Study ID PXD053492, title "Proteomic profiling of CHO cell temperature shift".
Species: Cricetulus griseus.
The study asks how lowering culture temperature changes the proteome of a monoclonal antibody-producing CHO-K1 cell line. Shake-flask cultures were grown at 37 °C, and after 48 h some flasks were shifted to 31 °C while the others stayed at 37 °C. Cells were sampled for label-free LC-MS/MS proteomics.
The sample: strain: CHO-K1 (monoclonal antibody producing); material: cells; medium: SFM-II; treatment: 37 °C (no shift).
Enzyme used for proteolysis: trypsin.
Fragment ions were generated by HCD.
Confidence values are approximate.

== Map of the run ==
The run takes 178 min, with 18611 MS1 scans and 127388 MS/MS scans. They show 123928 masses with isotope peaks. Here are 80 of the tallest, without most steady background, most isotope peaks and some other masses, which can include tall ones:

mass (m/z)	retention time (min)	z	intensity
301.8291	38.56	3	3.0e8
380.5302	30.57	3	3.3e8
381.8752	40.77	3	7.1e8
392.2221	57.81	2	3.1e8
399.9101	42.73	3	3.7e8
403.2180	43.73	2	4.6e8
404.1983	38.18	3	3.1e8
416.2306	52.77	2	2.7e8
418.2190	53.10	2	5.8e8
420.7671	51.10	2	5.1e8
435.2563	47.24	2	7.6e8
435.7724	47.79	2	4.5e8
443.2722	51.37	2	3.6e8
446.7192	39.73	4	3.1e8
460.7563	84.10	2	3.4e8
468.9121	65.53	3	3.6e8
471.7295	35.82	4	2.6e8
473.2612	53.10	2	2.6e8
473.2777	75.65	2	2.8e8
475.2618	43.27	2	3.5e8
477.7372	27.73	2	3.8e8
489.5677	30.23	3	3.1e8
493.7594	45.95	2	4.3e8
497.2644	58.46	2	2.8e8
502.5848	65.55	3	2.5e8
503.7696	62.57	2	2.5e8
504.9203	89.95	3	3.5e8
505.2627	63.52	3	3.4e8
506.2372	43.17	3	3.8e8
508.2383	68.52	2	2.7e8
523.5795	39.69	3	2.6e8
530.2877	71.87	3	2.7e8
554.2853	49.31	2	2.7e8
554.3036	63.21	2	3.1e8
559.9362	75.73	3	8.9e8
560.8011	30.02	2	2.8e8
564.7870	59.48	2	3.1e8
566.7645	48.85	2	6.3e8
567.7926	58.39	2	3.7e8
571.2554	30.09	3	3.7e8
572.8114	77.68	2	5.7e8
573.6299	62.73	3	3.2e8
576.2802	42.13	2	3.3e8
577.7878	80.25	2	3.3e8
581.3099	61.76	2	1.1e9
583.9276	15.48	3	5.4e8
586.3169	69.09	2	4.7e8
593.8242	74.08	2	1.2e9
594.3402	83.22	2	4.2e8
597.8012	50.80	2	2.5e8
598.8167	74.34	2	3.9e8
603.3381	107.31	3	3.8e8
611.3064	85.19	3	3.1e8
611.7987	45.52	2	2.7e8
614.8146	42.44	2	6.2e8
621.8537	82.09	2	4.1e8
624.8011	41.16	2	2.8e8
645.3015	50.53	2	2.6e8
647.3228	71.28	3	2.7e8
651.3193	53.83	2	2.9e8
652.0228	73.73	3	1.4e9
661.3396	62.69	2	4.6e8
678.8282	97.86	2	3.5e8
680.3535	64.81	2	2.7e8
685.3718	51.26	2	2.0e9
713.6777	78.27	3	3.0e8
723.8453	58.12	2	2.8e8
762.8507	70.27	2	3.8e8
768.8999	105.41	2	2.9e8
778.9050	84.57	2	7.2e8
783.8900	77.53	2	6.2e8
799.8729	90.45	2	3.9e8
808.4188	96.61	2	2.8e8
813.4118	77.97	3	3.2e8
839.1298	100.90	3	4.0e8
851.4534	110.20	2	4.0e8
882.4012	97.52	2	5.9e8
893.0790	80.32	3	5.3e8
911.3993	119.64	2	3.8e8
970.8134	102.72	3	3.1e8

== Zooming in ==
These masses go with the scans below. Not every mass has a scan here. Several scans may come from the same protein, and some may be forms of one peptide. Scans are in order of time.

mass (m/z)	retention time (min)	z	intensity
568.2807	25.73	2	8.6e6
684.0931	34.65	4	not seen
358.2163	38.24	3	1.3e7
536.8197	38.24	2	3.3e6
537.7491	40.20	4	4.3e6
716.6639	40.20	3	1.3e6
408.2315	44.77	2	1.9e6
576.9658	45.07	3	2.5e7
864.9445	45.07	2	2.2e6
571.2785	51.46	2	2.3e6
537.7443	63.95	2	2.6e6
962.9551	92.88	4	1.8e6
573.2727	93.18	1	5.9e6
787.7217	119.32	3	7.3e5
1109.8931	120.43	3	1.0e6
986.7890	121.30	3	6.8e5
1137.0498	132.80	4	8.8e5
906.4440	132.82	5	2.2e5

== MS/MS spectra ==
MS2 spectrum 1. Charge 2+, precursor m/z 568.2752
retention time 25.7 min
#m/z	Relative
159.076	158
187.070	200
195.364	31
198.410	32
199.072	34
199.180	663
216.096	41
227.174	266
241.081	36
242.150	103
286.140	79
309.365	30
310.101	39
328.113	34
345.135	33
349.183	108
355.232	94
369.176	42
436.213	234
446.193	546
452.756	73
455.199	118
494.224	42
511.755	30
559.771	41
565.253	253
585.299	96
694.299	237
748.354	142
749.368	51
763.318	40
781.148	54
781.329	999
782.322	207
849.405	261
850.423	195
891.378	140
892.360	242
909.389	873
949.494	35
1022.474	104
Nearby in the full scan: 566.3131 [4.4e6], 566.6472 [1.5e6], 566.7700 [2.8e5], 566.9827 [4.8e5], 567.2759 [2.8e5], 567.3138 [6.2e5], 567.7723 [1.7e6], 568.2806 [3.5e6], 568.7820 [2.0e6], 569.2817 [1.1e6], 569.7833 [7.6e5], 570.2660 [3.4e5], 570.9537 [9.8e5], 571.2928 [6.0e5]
Assigned peaks:
y3: 349.183
y4: 436.213
y5: 565.253
y6: 694.299
y7: 781.329
y8: 909.389
y8(2+): 455.199
y9: 1022.474
b2: 227.174
b3: 355.232
y7-18: 763.318
y8-18: 891.378
y8-17: 892.360
y8-18(2+): 446.193
a2: 199.180
prec-17(2+): 559.771
int(QS): 216.096
int(LQ): 242.150
Assignment: LLQSEESSSR (90%)

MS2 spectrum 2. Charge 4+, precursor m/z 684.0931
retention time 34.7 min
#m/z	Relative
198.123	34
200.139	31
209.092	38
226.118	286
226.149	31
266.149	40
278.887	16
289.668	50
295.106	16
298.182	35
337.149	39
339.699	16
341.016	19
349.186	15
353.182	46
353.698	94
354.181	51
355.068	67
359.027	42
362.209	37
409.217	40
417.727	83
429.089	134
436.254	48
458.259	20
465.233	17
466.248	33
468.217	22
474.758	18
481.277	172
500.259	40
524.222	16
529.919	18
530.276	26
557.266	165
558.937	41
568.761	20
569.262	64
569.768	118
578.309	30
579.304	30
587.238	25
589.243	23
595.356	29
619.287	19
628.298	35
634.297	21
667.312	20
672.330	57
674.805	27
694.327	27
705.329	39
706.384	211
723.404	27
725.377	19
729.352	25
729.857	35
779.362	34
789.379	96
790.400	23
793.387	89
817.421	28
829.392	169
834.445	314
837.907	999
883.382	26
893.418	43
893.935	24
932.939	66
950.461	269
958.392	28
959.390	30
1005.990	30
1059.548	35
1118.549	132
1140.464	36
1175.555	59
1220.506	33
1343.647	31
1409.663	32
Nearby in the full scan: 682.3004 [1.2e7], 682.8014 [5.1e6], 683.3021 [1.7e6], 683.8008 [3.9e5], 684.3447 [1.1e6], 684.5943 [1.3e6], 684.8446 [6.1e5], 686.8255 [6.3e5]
Assigned peaks:
y5: 557.266
y6: 694.327
y10: 1175.555
y12: 1409.663
y12(2+): 705.329
y14(2+): 789.379
y15(2+): 837.907
y15(3+): 558.937
b5: 481.277
b6(2+): 289.668
b7: 706.384
b7(2+): 353.698
b8: 834.445
b8(2+): 417.727
b9(2+): 466.248
b10: 1059.548
b10(2+): 530.276
y15-17(2+): 829.392
y16-17(2+): 893.418
y18-17(2+): 1005.990
y20-17(2+): 1118.549
b8-17: 817.421
b8-17(2+): 409.217
int(PQ-28): 198.123
int(PQ): 226.118
int(PPA): 266.149
int(PPSA): 353.182
int(PQNQ): 468.217
int(PPAPH): 500.259
Assignment: KPPSAPQQPQPPAPHPQQQHPQNQA (99%)

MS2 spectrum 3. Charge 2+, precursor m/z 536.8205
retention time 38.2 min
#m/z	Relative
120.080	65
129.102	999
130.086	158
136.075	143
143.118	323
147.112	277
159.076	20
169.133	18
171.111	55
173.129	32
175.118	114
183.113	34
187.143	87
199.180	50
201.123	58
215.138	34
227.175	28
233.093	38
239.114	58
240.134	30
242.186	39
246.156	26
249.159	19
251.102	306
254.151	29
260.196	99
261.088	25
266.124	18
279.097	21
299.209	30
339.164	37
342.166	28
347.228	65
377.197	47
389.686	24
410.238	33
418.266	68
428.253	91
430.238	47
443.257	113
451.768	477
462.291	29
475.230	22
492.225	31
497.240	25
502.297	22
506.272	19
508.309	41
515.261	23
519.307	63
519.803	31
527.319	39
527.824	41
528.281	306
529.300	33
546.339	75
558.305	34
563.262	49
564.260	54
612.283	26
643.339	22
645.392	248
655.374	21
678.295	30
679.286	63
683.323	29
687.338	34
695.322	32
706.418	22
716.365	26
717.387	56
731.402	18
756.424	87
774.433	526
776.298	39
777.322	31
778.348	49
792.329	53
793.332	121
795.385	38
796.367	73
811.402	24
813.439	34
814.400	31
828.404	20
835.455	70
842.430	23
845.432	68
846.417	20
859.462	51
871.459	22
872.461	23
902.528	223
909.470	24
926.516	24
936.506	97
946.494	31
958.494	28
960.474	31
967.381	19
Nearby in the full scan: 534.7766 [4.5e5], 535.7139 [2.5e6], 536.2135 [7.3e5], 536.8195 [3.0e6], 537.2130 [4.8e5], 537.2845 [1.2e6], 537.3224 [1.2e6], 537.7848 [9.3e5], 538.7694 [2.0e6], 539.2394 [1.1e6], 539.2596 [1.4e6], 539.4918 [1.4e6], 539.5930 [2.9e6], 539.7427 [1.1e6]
Assigned peaks:
y1: 147.112
y2: 260.196
y3: 347.228
y4: 418.266
y6: 645.392
y7: 774.433
y8: 902.528
y8(2+): 451.768
y9(2+): 508.309
b2: 171.111
b3: 299.209
b4: 428.253
b5: 527.319
b6: 655.374
b8: 813.439
b9: 926.516
y1-18: 129.102
y1-17: 130.086
y2-18: 242.186
y5-17: 529.300
y7-18: 756.424
y8-17(2+): 443.257
b4-18: 410.238
a2: 143.118
prec-18(2+): 527.824
int(AS): 159.076
int(SL-28): 173.129
int(SL-18): 183.113
int(SL): 201.123
Assignment: GLKEVQASLK (99%)
Likely interfering peptide: DYNDADMAR (2+, m/z 535.71): y1 175.118, y2 246.156, b2 279.097, y3 377.197, y4 492.225, y5 563.262, y7 792.329

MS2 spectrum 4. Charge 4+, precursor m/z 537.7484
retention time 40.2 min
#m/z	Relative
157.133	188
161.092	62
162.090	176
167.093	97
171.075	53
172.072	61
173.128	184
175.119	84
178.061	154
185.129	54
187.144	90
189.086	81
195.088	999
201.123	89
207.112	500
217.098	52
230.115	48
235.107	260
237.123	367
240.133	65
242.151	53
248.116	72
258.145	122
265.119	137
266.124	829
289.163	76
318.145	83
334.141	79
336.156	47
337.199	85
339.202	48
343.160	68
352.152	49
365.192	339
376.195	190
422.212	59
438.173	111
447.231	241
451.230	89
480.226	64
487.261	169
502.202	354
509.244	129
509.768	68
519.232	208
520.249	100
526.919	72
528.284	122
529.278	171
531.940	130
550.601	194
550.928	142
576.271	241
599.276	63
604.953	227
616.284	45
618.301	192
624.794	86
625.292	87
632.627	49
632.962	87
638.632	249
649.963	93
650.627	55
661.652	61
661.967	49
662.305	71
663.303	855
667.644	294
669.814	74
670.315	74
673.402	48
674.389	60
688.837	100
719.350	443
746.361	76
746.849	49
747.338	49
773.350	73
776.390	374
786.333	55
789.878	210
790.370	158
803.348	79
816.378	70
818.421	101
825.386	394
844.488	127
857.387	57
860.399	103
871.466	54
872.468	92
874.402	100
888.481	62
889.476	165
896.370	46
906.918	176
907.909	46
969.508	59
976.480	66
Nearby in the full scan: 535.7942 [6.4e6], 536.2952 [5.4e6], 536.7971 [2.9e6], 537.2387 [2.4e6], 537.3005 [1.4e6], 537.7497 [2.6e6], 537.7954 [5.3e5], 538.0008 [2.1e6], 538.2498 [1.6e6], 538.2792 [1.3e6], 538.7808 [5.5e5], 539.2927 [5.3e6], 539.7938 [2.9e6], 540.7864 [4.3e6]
Assigned peaks:
y1: 175.119
y3: 289.163
y4: 376.195
y5: 447.231
y6: 576.271
y7: 663.303
y8: 776.390
y10(2+): 509.768
y12(2+): 624.794
y13(2+): 688.837
y14(2+): 746.361
y15(2+): 789.878
y15(3+): 526.919
y16(2+): 825.386
y16(3+): 550.601
y17(2+): 906.918
y17(3+): 604.953
y18(3+): 638.632
y19(3+): 667.644
b2: 235.107
b3: 336.156
y12-17(2+): 616.284
y16-18(2+): 816.378
b2-18: 217.098
b3-18: 318.145
a2: 207.112
int(STY-18): 334.141
int(STY): 352.152
y12(2+) isotope: 625.292
Assignment: FSTYASDKDDNKLSEASGGR (99%)
Likely interfering peptide: VGTVTMGPSAR (2+, m/z 538.28): b3 258.145, y5 487.261, y6 618.301, y7 719.350, y8 818.421

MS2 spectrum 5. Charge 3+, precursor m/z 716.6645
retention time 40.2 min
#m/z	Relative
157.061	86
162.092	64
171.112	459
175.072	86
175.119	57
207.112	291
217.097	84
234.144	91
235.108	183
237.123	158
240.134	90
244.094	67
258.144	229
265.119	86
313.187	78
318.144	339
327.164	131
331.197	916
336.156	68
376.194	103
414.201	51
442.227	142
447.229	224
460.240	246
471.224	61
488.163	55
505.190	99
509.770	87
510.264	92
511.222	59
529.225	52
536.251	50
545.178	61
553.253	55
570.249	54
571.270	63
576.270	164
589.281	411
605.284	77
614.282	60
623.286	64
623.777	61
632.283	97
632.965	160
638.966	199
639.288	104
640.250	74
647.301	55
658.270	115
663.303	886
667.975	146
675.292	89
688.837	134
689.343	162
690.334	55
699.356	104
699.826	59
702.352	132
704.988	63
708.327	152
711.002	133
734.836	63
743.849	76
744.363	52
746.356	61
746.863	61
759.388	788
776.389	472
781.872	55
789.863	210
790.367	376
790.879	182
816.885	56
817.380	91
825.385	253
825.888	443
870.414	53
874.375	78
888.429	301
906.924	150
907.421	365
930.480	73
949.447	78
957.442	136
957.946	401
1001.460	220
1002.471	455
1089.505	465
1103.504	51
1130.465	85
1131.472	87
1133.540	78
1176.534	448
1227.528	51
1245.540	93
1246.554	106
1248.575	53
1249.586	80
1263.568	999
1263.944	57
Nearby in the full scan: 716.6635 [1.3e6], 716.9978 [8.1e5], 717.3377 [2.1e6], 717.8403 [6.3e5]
The same neutral mass as scan 4, in a different charge state and at about the same time. Recurring here: that scan's y7, y8, y10(2+), y13(2+), y14(2+), y15(2+), y16(2+) and y17(2+).
Assigned peaks:
y1: 175.119
y4: 376.194
y5: 447.229
y6: 576.270
y7: 663.303
y8: 776.389
y10(2+): 509.770
y11: 1133.540
y12: 1248.575
y13(2+): 688.837
y14(2+): 746.356
y15(2+): 789.863
y16(2+): 825.385
y17(2+): 906.924
y18(2+): 957.442
b2: 235.108
b3: 336.156
b5: 570.249
b10: 1130.465
y16-17(2+): 816.885
b2-18: 217.097
b3-18: 318.144
b6-18: 639.288
b13-17(2+): 734.836
a2: 207.112
prec-17(3+): 711.002
y13(2+) isotope: 689.343
y14(2+) isotope: 746.863
y15(2+) isotope: 790.367
y16-17(2+) isotope: 817.380
y16(2+) isotope: 825.888
b10 isotope: 1131.472
y12 isotope: 1249.586
Assignment: FSTYASDKDDNKLSEASGGR (99%)

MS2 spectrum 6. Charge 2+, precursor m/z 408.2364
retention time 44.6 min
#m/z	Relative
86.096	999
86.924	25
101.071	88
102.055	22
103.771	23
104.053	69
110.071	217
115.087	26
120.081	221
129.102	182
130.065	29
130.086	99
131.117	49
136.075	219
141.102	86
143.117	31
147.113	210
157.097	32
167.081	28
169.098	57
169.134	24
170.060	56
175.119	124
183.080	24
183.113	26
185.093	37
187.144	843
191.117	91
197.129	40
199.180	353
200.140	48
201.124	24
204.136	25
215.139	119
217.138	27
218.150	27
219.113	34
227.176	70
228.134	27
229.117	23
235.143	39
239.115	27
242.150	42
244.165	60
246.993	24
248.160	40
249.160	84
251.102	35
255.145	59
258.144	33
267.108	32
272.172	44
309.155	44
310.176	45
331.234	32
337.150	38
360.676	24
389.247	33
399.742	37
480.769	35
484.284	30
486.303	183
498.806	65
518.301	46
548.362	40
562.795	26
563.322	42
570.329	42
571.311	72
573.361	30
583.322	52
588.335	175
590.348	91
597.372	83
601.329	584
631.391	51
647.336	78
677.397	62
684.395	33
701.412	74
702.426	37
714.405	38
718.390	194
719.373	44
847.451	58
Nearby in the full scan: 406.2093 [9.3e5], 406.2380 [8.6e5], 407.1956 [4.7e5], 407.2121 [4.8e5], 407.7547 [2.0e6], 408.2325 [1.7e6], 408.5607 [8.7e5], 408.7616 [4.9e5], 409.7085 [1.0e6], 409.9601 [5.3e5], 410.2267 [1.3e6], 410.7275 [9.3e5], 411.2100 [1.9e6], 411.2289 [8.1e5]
Assigned peaks:
y1: 175.119
y2: 272.172
y4: 486.303
y5: 601.329
b2: 215.139
y2-17: 255.145
y4-17(2+): 235.143
y5-18: 583.322
b2-18: 197.129
a2: 187.144
int(LD-28): 201.124
int(LD): 229.117
Imm-L/I: 86.096
Assignment: TLDTIPR (90%)

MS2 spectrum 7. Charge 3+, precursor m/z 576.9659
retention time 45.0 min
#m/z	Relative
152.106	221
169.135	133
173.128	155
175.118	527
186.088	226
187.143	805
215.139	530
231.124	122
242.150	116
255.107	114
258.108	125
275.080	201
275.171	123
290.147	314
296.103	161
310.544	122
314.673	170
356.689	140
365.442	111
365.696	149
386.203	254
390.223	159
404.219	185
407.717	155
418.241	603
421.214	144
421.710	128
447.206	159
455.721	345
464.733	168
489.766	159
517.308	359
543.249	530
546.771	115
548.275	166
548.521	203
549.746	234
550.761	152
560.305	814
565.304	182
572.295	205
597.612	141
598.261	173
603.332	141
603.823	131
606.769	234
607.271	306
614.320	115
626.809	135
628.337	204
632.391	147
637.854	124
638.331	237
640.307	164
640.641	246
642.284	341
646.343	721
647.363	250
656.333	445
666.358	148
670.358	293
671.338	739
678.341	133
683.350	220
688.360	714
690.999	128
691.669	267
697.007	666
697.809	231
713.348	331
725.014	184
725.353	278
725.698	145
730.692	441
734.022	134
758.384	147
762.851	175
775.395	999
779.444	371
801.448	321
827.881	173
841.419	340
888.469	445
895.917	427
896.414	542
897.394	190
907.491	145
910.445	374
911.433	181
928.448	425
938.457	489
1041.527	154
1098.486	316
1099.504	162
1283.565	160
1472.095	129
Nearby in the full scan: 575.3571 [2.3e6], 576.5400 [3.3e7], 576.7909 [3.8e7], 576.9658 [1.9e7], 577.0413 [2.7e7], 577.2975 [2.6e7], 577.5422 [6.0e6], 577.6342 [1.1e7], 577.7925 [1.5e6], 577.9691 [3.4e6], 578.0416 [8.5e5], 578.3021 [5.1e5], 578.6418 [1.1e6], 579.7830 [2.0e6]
Assigned peaks:
y2: 275.171
y3: 404.219
y5: 560.305
y6: 688.360
y7: 801.448
y8: 888.469
b4: 543.249
b5: 656.333
b6: 713.348
b7: 841.419
b7(2+): 421.214
b8: 928.448
b8(2+): 464.733
b9: 1041.527
y3-18: 386.203
y6-18: 670.358
y6-17: 671.338
b5-18: 638.331
b8-18: 910.445
b8-17: 911.433
b8-18(2+): 455.721
a5: 628.337
Assignment: QREELGQSLQGVEQK (99%)
Likely interfering peptide: LTGIKHELQANC(cam)YEEVKDR (4+, m/z 576.54): y1 175.118, b2 215.139, y2 290.147, y3 418.241, y4 517.308, y6 775.395, b7 779.444, y7 938.457, y8 1098.486, y10 1283.565

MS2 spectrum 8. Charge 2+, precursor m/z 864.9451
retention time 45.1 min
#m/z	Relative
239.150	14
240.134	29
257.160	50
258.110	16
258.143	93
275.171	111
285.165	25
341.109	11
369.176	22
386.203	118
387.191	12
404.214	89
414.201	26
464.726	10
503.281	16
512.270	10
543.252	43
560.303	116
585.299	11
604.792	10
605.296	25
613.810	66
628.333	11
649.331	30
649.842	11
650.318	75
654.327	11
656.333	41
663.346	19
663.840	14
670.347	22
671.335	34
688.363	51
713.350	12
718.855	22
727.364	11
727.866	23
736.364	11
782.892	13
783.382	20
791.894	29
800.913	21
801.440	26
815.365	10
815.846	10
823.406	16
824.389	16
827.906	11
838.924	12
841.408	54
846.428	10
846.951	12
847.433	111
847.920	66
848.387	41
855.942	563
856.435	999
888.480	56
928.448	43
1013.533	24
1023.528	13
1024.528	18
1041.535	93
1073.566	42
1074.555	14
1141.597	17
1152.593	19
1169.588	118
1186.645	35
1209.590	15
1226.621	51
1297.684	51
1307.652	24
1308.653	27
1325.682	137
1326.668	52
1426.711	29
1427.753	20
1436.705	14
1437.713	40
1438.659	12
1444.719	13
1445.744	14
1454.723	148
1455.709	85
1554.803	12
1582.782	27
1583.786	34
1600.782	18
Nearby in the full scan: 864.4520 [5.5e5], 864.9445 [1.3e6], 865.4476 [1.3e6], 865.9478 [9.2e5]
The same neutral mass as scan 7, at another charge and at about the same time. Recurring here: scan 7's b8(2+), b9, y2, y3, y5, y6, y7 and y8.
Assigned peaks:
y2: 275.171
y3: 404.214
y4: 503.281
y5: 560.303
y6: 688.363
y7: 801.440
y8: 888.480
y10: 1073.566
y11: 1186.645
y13: 1444.719
y14(2+): 800.913
b2: 285.165
b4: 543.252
b5: 656.333
b6: 713.350
b7: 841.408
b8: 928.448
b8(2+): 464.726
b9: 1041.535
b10: 1169.588
b10(2+): 585.299
b11: 1226.621
b11(2+): 613.810
b12: 1325.682
b12(2+): 663.346
b13: 1454.723
b13(2+): 727.866
b14: 1582.782
b14(2+): 791.894
y2-18: 257.160
y2-17: 258.143
y3-18: 386.203
y3-17: 387.191
y6-18: 670.347
y6-17: 671.335
y12-18: 1297.684
y12-18(2+): 649.331
y12-17(2+): 649.842
y13-18: 1426.711
y14-17: 1583.786
b7-18: 823.406
b7-17: 824.389
b9-18: 1023.528
b9-18(2+): 512.270
b11-17: 1209.590
b11-17(2+): 605.296
b12-18: 1307.652
b12-17: 1308.653
b13-18: 1436.705
b13-17: 1437.713
b13-18(2+): 718.855
b14-18(2+): 782.892
b14-17(2+): 783.382
a9: 1013.533
a10: 1141.597
prec-18(2+): 855.942
prec-17(2+): 856.435
int(EQ): 258.110
int(QGVE): 414.201
Assignment: QREELGQSLQGVEQK (99%)

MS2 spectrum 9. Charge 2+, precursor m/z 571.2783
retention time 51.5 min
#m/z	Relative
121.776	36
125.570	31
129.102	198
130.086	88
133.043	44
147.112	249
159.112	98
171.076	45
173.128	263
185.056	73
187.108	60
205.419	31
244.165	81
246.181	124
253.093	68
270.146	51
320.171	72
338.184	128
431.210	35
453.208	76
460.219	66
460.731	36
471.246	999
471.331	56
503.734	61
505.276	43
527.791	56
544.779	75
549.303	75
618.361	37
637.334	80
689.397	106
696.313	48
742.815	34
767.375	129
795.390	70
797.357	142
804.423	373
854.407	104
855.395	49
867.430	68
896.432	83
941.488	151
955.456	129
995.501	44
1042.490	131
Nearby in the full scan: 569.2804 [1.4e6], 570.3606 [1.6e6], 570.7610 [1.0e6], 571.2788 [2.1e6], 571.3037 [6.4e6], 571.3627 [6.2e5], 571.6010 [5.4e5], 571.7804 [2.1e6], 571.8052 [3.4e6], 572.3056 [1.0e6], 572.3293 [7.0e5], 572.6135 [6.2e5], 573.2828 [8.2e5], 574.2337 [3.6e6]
Assigned peaks:
y1: 147.112
y2: 244.165
y5: 549.303
y7: 767.375
y8: 854.407
y9: 955.456
y10: 1042.490
b2: 187.108
y1-18: 129.102
y1-17: 130.086
b3-18: 270.146
a2: 159.112
Assignment: VSTSSMGTFPK (99%)

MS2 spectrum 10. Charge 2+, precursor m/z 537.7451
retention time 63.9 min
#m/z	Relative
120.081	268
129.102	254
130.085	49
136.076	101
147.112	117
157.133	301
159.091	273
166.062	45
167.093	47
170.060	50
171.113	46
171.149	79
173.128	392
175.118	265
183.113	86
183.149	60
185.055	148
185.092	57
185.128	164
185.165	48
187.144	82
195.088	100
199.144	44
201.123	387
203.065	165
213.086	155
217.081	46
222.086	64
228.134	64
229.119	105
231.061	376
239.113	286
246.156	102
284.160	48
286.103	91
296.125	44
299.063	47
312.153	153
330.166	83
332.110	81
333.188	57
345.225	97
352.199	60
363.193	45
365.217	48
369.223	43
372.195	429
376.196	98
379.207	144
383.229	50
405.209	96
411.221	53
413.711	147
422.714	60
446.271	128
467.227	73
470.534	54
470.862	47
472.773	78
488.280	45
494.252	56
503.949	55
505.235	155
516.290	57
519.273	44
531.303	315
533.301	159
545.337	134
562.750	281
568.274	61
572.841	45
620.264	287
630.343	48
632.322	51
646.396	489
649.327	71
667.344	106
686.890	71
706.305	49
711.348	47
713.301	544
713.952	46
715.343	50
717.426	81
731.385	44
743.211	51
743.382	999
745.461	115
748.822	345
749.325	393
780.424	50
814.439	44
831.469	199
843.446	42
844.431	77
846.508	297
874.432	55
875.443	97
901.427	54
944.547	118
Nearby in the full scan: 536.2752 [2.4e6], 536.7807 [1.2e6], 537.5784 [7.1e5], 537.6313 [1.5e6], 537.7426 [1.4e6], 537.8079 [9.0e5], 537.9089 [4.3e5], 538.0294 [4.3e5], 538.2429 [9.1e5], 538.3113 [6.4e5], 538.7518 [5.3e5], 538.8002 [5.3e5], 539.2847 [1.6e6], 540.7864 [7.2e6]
Assigned peaks:
y1: 175.118
y2: 246.156
y3: 345.225
y4: 531.303
y6: 743.382
y6(2+): 372.195
y7: 844.431
y7(2+): 422.714
b2: 231.061
b3: 332.110
y6-18(2+): 363.193
y7-18(2+): 413.711
a2: 203.065
Imm-W: 159.091
Assignment: DDTPDWVAR (99%)

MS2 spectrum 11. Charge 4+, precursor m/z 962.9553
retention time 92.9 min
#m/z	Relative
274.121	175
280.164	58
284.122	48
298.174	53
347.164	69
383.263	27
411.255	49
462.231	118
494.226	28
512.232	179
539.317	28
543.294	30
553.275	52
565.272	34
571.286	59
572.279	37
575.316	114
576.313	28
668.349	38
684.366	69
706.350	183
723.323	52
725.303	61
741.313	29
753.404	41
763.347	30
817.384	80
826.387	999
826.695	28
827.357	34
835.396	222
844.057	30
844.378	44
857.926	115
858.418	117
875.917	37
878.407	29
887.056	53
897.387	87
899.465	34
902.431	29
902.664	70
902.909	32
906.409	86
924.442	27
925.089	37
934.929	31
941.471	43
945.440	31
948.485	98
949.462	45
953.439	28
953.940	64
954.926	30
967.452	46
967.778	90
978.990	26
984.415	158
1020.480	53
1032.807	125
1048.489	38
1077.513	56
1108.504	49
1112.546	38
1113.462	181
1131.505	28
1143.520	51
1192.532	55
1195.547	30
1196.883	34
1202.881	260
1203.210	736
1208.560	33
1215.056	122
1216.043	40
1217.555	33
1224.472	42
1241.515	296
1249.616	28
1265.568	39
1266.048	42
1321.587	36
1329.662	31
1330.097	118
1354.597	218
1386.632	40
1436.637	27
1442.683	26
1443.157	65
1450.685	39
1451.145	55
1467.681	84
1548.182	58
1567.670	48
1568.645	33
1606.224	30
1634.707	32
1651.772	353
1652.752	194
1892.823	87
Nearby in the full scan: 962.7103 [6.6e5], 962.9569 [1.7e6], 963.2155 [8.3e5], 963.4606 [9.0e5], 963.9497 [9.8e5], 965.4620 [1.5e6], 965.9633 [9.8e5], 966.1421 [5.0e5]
Assigned peaks:
y4: 462.231
y5: 575.316
y6: 706.350
y7: 835.396
y8: 948.485
y9: 1077.513
y10: 1192.532
y11: 1321.587
y12: 1436.637
y13: 1567.670
y16: 1892.823
y21(2+): 1215.056
y25(2+): 1442.683
y27(3+): 1032.807
y28(2+): 1606.224
y32(3+): 1203.210
y32(4+): 902.664
b7: 753.404
b18(2+): 978.990
b25(2+): 1386.632
b26(3+): 967.778
b28(3+): 1048.489
y7-18: 817.384
int(PGE): 284.122
int(PGEID): 512.232
y32(4+) isotope: 902.909
Assignment: LKPGEIDPN(deam)PETKPARPDPIDMDEDELEMLSEAR (75%)

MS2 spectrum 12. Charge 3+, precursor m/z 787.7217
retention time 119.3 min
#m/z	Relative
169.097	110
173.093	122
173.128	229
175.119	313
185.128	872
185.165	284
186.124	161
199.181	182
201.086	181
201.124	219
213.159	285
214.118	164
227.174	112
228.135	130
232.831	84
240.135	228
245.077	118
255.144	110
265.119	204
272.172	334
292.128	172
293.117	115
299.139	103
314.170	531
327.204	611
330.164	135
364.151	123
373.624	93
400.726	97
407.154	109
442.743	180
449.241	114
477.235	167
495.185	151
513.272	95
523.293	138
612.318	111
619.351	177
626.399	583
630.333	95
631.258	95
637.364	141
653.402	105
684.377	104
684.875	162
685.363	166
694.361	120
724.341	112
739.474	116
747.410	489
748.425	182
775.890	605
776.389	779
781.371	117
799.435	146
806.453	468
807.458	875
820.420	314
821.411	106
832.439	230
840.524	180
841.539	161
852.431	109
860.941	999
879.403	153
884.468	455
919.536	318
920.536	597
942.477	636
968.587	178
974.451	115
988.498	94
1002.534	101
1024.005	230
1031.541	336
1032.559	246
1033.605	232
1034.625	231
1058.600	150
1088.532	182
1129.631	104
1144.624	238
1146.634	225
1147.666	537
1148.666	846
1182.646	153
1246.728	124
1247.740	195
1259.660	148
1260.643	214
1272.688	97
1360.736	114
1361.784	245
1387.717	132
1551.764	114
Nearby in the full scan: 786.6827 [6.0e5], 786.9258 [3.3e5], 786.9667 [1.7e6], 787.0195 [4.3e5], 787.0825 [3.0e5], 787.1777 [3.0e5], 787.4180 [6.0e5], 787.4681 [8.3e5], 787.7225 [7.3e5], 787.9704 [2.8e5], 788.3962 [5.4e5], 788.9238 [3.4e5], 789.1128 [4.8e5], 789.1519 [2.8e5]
Assigned peaks:
y1: 175.119
y2: 272.172
y3(2+): 186.124
y5: 619.351
y7: 747.410
y8: 884.468
y8(2+): 442.743
y9: 1031.541
y10: 1144.624
y11: 1259.660
y11(2+): 630.333
y12: 1387.717
y12(2+): 694.361
y13(2+): 775.890
y14(2+): 832.439
y15(2+): 860.941
y16(2+): 942.477
y17(2+): 1024.005
y18(2+): 1088.532
b2: 185.128
b3: 314.170
b4: 477.235
y2-17: 255.144
y12-18(2+): 685.363
y15-17(2+): 852.431
a4: 449.241
int(AEY): 364.151
int(YQD): 407.154
y13(2+) isotope: 776.389
Assignment: LAEYYGLYQDLFHGATFVPR with an M+1 precursor (90%)

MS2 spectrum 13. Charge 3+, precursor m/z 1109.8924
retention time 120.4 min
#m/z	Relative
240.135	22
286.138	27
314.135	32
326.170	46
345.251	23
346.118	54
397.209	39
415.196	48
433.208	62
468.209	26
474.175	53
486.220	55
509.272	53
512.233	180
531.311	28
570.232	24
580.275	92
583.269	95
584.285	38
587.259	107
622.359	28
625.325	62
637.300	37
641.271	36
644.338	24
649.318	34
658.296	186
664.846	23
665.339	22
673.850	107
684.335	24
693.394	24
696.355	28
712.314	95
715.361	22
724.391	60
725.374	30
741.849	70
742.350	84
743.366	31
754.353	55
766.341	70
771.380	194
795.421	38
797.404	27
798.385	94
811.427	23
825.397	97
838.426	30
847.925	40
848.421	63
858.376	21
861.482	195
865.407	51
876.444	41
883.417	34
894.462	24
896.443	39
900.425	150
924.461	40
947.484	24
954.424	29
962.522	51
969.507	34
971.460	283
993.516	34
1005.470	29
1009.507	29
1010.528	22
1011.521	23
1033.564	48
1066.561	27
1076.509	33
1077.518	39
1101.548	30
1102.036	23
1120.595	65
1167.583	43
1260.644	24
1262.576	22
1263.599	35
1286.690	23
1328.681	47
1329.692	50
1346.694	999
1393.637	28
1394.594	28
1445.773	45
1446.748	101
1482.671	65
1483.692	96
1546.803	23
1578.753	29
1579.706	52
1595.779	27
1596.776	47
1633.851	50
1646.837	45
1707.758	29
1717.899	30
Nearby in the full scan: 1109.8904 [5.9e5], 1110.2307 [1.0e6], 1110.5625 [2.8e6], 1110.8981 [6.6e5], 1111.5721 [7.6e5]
Assigned peaks:
y5: 509.272
y6: 622.359
y7: 693.394
y9: 861.482
y10: 962.522
y11: 1033.564
y12: 1120.595
y13(2+): 625.325
y14: 1346.694
y14(2+): 673.850
y15: 1445.773
y16: 1546.803
y17: 1633.851
b3: 346.118
b4: 474.175
b5: 587.259
b6: 658.296
b7: 771.380
b8: 900.425
b9: 971.460
b11: 1167.583
b14: 1482.671
b15: 1595.779
y14-18: 1328.681
y14-18(2+): 664.846
y14-17(2+): 665.339
b5-17: 570.232
b6-17: 641.271
b7-17: 754.353
b9-17: 954.424
b15-17: 1578.753
int(PAA): 240.135
int(PES): 314.135
int(PVE): 326.170
int(EAPV): 397.209
int(PESAT): 486.220
int(PVEAD): 512.233
int(PESATP): 583.269
y14-18 isotope: 1329.692
b15 isotope: 1596.776
Assignment: C(cam)GQQLAIEAPVEADLVSTVPESATPAALGYAAK (99%)

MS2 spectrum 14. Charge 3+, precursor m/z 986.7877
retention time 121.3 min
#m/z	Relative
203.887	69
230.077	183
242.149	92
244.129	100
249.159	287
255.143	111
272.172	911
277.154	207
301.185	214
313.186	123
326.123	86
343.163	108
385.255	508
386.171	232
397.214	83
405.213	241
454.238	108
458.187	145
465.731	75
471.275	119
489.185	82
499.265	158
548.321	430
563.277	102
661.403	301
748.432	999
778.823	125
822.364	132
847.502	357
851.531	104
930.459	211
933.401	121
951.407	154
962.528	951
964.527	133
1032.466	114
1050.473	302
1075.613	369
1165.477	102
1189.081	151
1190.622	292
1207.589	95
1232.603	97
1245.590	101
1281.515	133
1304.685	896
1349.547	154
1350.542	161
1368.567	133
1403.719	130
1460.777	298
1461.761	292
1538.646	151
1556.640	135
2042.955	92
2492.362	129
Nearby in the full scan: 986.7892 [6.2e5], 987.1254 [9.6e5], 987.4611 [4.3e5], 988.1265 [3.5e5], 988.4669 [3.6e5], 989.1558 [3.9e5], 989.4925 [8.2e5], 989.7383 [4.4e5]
Assigned peaks:
y2: 272.172
y3: 385.255
y4: 548.321
y5: 661.403
y6: 748.432
y7: 847.502
y8: 962.528
y9: 1075.613
y11: 1304.685
y13: 1460.777
b2: 277.154
b3: 405.213
b5: 563.277
b8: 822.364
b9: 951.407
b10: 1050.473
y2-17: 255.143
b9-18: 933.401
b10-18: 1032.466
b13-18: 1349.547
b13-17: 1350.542
a2: 249.159
int(ND): 230.077
int(IQ): 242.149
int(NDI): 343.163
int(NDID): 458.187
Assignment: YIQGTGSDEVDDSMGVNDIDVSLYIPR (99%)

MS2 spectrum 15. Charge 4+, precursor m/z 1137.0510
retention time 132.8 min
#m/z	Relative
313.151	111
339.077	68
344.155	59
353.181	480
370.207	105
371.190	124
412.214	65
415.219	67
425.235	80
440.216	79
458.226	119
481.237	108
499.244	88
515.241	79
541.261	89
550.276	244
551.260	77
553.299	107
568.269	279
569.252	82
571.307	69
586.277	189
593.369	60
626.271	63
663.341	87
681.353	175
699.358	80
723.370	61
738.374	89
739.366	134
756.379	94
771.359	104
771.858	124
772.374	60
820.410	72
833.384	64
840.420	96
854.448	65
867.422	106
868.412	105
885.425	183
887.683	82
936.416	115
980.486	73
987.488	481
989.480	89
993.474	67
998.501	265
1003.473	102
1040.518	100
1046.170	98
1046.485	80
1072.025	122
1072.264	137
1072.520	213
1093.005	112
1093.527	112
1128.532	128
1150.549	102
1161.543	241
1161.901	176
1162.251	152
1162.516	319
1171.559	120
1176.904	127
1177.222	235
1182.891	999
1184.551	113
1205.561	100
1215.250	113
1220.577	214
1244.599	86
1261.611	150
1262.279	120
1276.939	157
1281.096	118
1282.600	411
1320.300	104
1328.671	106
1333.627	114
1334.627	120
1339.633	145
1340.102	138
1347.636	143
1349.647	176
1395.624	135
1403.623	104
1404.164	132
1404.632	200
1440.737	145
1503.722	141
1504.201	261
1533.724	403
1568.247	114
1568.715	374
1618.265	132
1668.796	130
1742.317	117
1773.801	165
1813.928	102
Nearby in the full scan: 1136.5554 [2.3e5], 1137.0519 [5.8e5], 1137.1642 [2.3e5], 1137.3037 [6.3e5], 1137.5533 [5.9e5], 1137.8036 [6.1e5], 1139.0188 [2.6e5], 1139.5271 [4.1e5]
Assigned peaks:
y8: 987.488
y10: 1205.561
y11: 1333.627
y12: 1404.632
y13(2+): 771.359
y16(2+): 936.416
y19(2+): 1093.005
y20(2+): 1161.543
y23(2+): 1339.633
y24(2+): 1404.164
y26(2+): 1504.201
y27(2+): 1568.715
y27(3+): 1046.170
y28(2+): 1618.265
y29(2+): 1668.796
y36(3+): 1349.647
b3: 371.190
b4: 499.244
b5: 586.277
b6: 699.358
b7: 756.379
b8: 885.425
b9: 998.501
y18-18(2+): 1040.518
y24-17(2+): 1395.624
b3-18: 353.181
b4-18: 481.237
b5-18: 568.269
b5-17: 569.252
b6-18: 681.353
b7-18: 738.374
b7-17: 739.366
b8-18: 867.422
b8-17: 868.412
b9-18: 980.486
b24-18(2+): 1328.671
int(PNT): 313.151
int(QQS): 344.155
int(LQQ): 370.207
int(PNTV): 412.214
int(PNTVE): 541.261
y13(2+) isotope: 771.858
y11 isotope: 1334.627
Assignment: ELQQSLGELPNTVESLQ(deam)EQVHSLLSQDHAQAM(ox)PPQDFLDR (50%); else ELQQSLGELPNTVESLQEQ(deam)VHSLLSQDHAQAM(ox)PPQDFLDR (25%); else ELQQSLGELPNTVESLQEQVHSLLSQDHAQAM(ox)PPQDFLDR with an M+1 precursor (15%)

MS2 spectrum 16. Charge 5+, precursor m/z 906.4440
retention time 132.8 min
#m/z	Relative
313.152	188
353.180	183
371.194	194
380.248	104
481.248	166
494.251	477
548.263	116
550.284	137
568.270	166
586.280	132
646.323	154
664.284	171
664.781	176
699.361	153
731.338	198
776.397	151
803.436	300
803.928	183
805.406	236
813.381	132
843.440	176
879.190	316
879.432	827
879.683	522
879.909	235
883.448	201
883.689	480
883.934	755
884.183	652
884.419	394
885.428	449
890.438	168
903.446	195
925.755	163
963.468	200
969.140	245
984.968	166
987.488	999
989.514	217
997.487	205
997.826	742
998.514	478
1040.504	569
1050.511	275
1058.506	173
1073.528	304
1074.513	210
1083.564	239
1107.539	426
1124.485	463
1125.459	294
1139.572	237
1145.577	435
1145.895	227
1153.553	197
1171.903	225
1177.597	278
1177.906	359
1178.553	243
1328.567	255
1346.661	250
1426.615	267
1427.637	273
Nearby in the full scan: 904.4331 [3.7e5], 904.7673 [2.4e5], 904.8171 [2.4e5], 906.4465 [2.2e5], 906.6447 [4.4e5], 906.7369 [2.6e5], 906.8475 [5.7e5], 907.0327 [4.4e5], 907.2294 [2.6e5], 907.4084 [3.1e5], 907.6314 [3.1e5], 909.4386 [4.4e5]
Assigned peaks:
y7: 890.438
y8: 987.488
y8(2+): 494.251
y17(2+): 984.968
y20(2+): 1153.553
y26(3+): 997.487
y27(3+): 1040.504
y28(3+): 1073.528
b3: 371.194
b5: 586.280
b6: 699.361
b8: 885.428
b9: 998.514
b3-18: 353.180
b4-18: 481.248
b5-18: 568.270
int(PNT): 313.152
Assignment: ELQQSLGELPNTVESLQEQVHSLLSQDHAQAMPPQDFLDR (90%)

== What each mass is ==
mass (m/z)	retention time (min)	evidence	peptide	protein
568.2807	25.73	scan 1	LLQSEESSSR	Ckap4
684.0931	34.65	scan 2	KPPSAPQQPQPPAPHPQQQHPQNQA	Ckap4
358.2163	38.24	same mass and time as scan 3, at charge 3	GLKEVQASLK	Ckap4
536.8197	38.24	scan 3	GLKEVQASLK	Ckap4
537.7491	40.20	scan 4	FSTYASDKDDNKLSEASGGR	Zc3h15
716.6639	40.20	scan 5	FSTYASDKDDNKLSEASGGR	Zc3h15
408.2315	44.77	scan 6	TLDTIPR	Ppat
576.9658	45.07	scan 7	QREELGQSLQGVEQK	Ckap4
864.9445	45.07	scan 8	QREELGQSLQGVEQK	Ckap4
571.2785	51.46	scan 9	VSTSSMGTFPK	Hmgcl
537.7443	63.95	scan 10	DDTPDWVAR	Ppat
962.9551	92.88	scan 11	LKPGEIDPN(deam)PETKPARPDPIDMDEDELEMLSEAR (uncertain)	Cdc5l, if the peptide is right
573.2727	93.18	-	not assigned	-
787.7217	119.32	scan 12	LAEYYGLYQDLFHGATFVPR with an M+1 precursor	Mrpl38
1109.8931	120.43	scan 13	C(cam)GQQLAIEAPVEADLVSTVPESATPAALGYAAK	Ppat
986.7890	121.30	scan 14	YIQGTGSDEVDDSMGVNDIDVSLYIPR	Zc3h15
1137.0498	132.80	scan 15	ELQQSLGELPNTVESLQ(deam)EQVHSLLSQDHAQAM(ox)PPQDFLDR (modification uncertain)	Ckap4
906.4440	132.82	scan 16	ELQQSLGELPNTVESLQEQVHSLLSQDHAQAMPPQDFLDR	Ckap4

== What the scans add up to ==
- Scans 1, 2, 3, 7, 8, 15 and 16: 5 peptides of Cytoskeleton-associated protein 4 isoform X2 (Ckap4, A0A9J7F639). These scans cover residues 35-59, 126-140, 272-281, 336-345 and 464-503 of its 573 residues.
- Scans 4, 5 and 14: 2 peptides of Zinc finger CCCH domain-containing protein 15 (Zc3h15, A0A3L7HGA2). These scans cover residues 314-340 and 355-374 of its 426 residues.
- Scans 6, 10 and 13: 3 peptides of Amidophosphoribosyltransferase (Ppat, A0A061IN58). These scans cover residues 164-172, 265-271 and 306-338 of its 517 residues.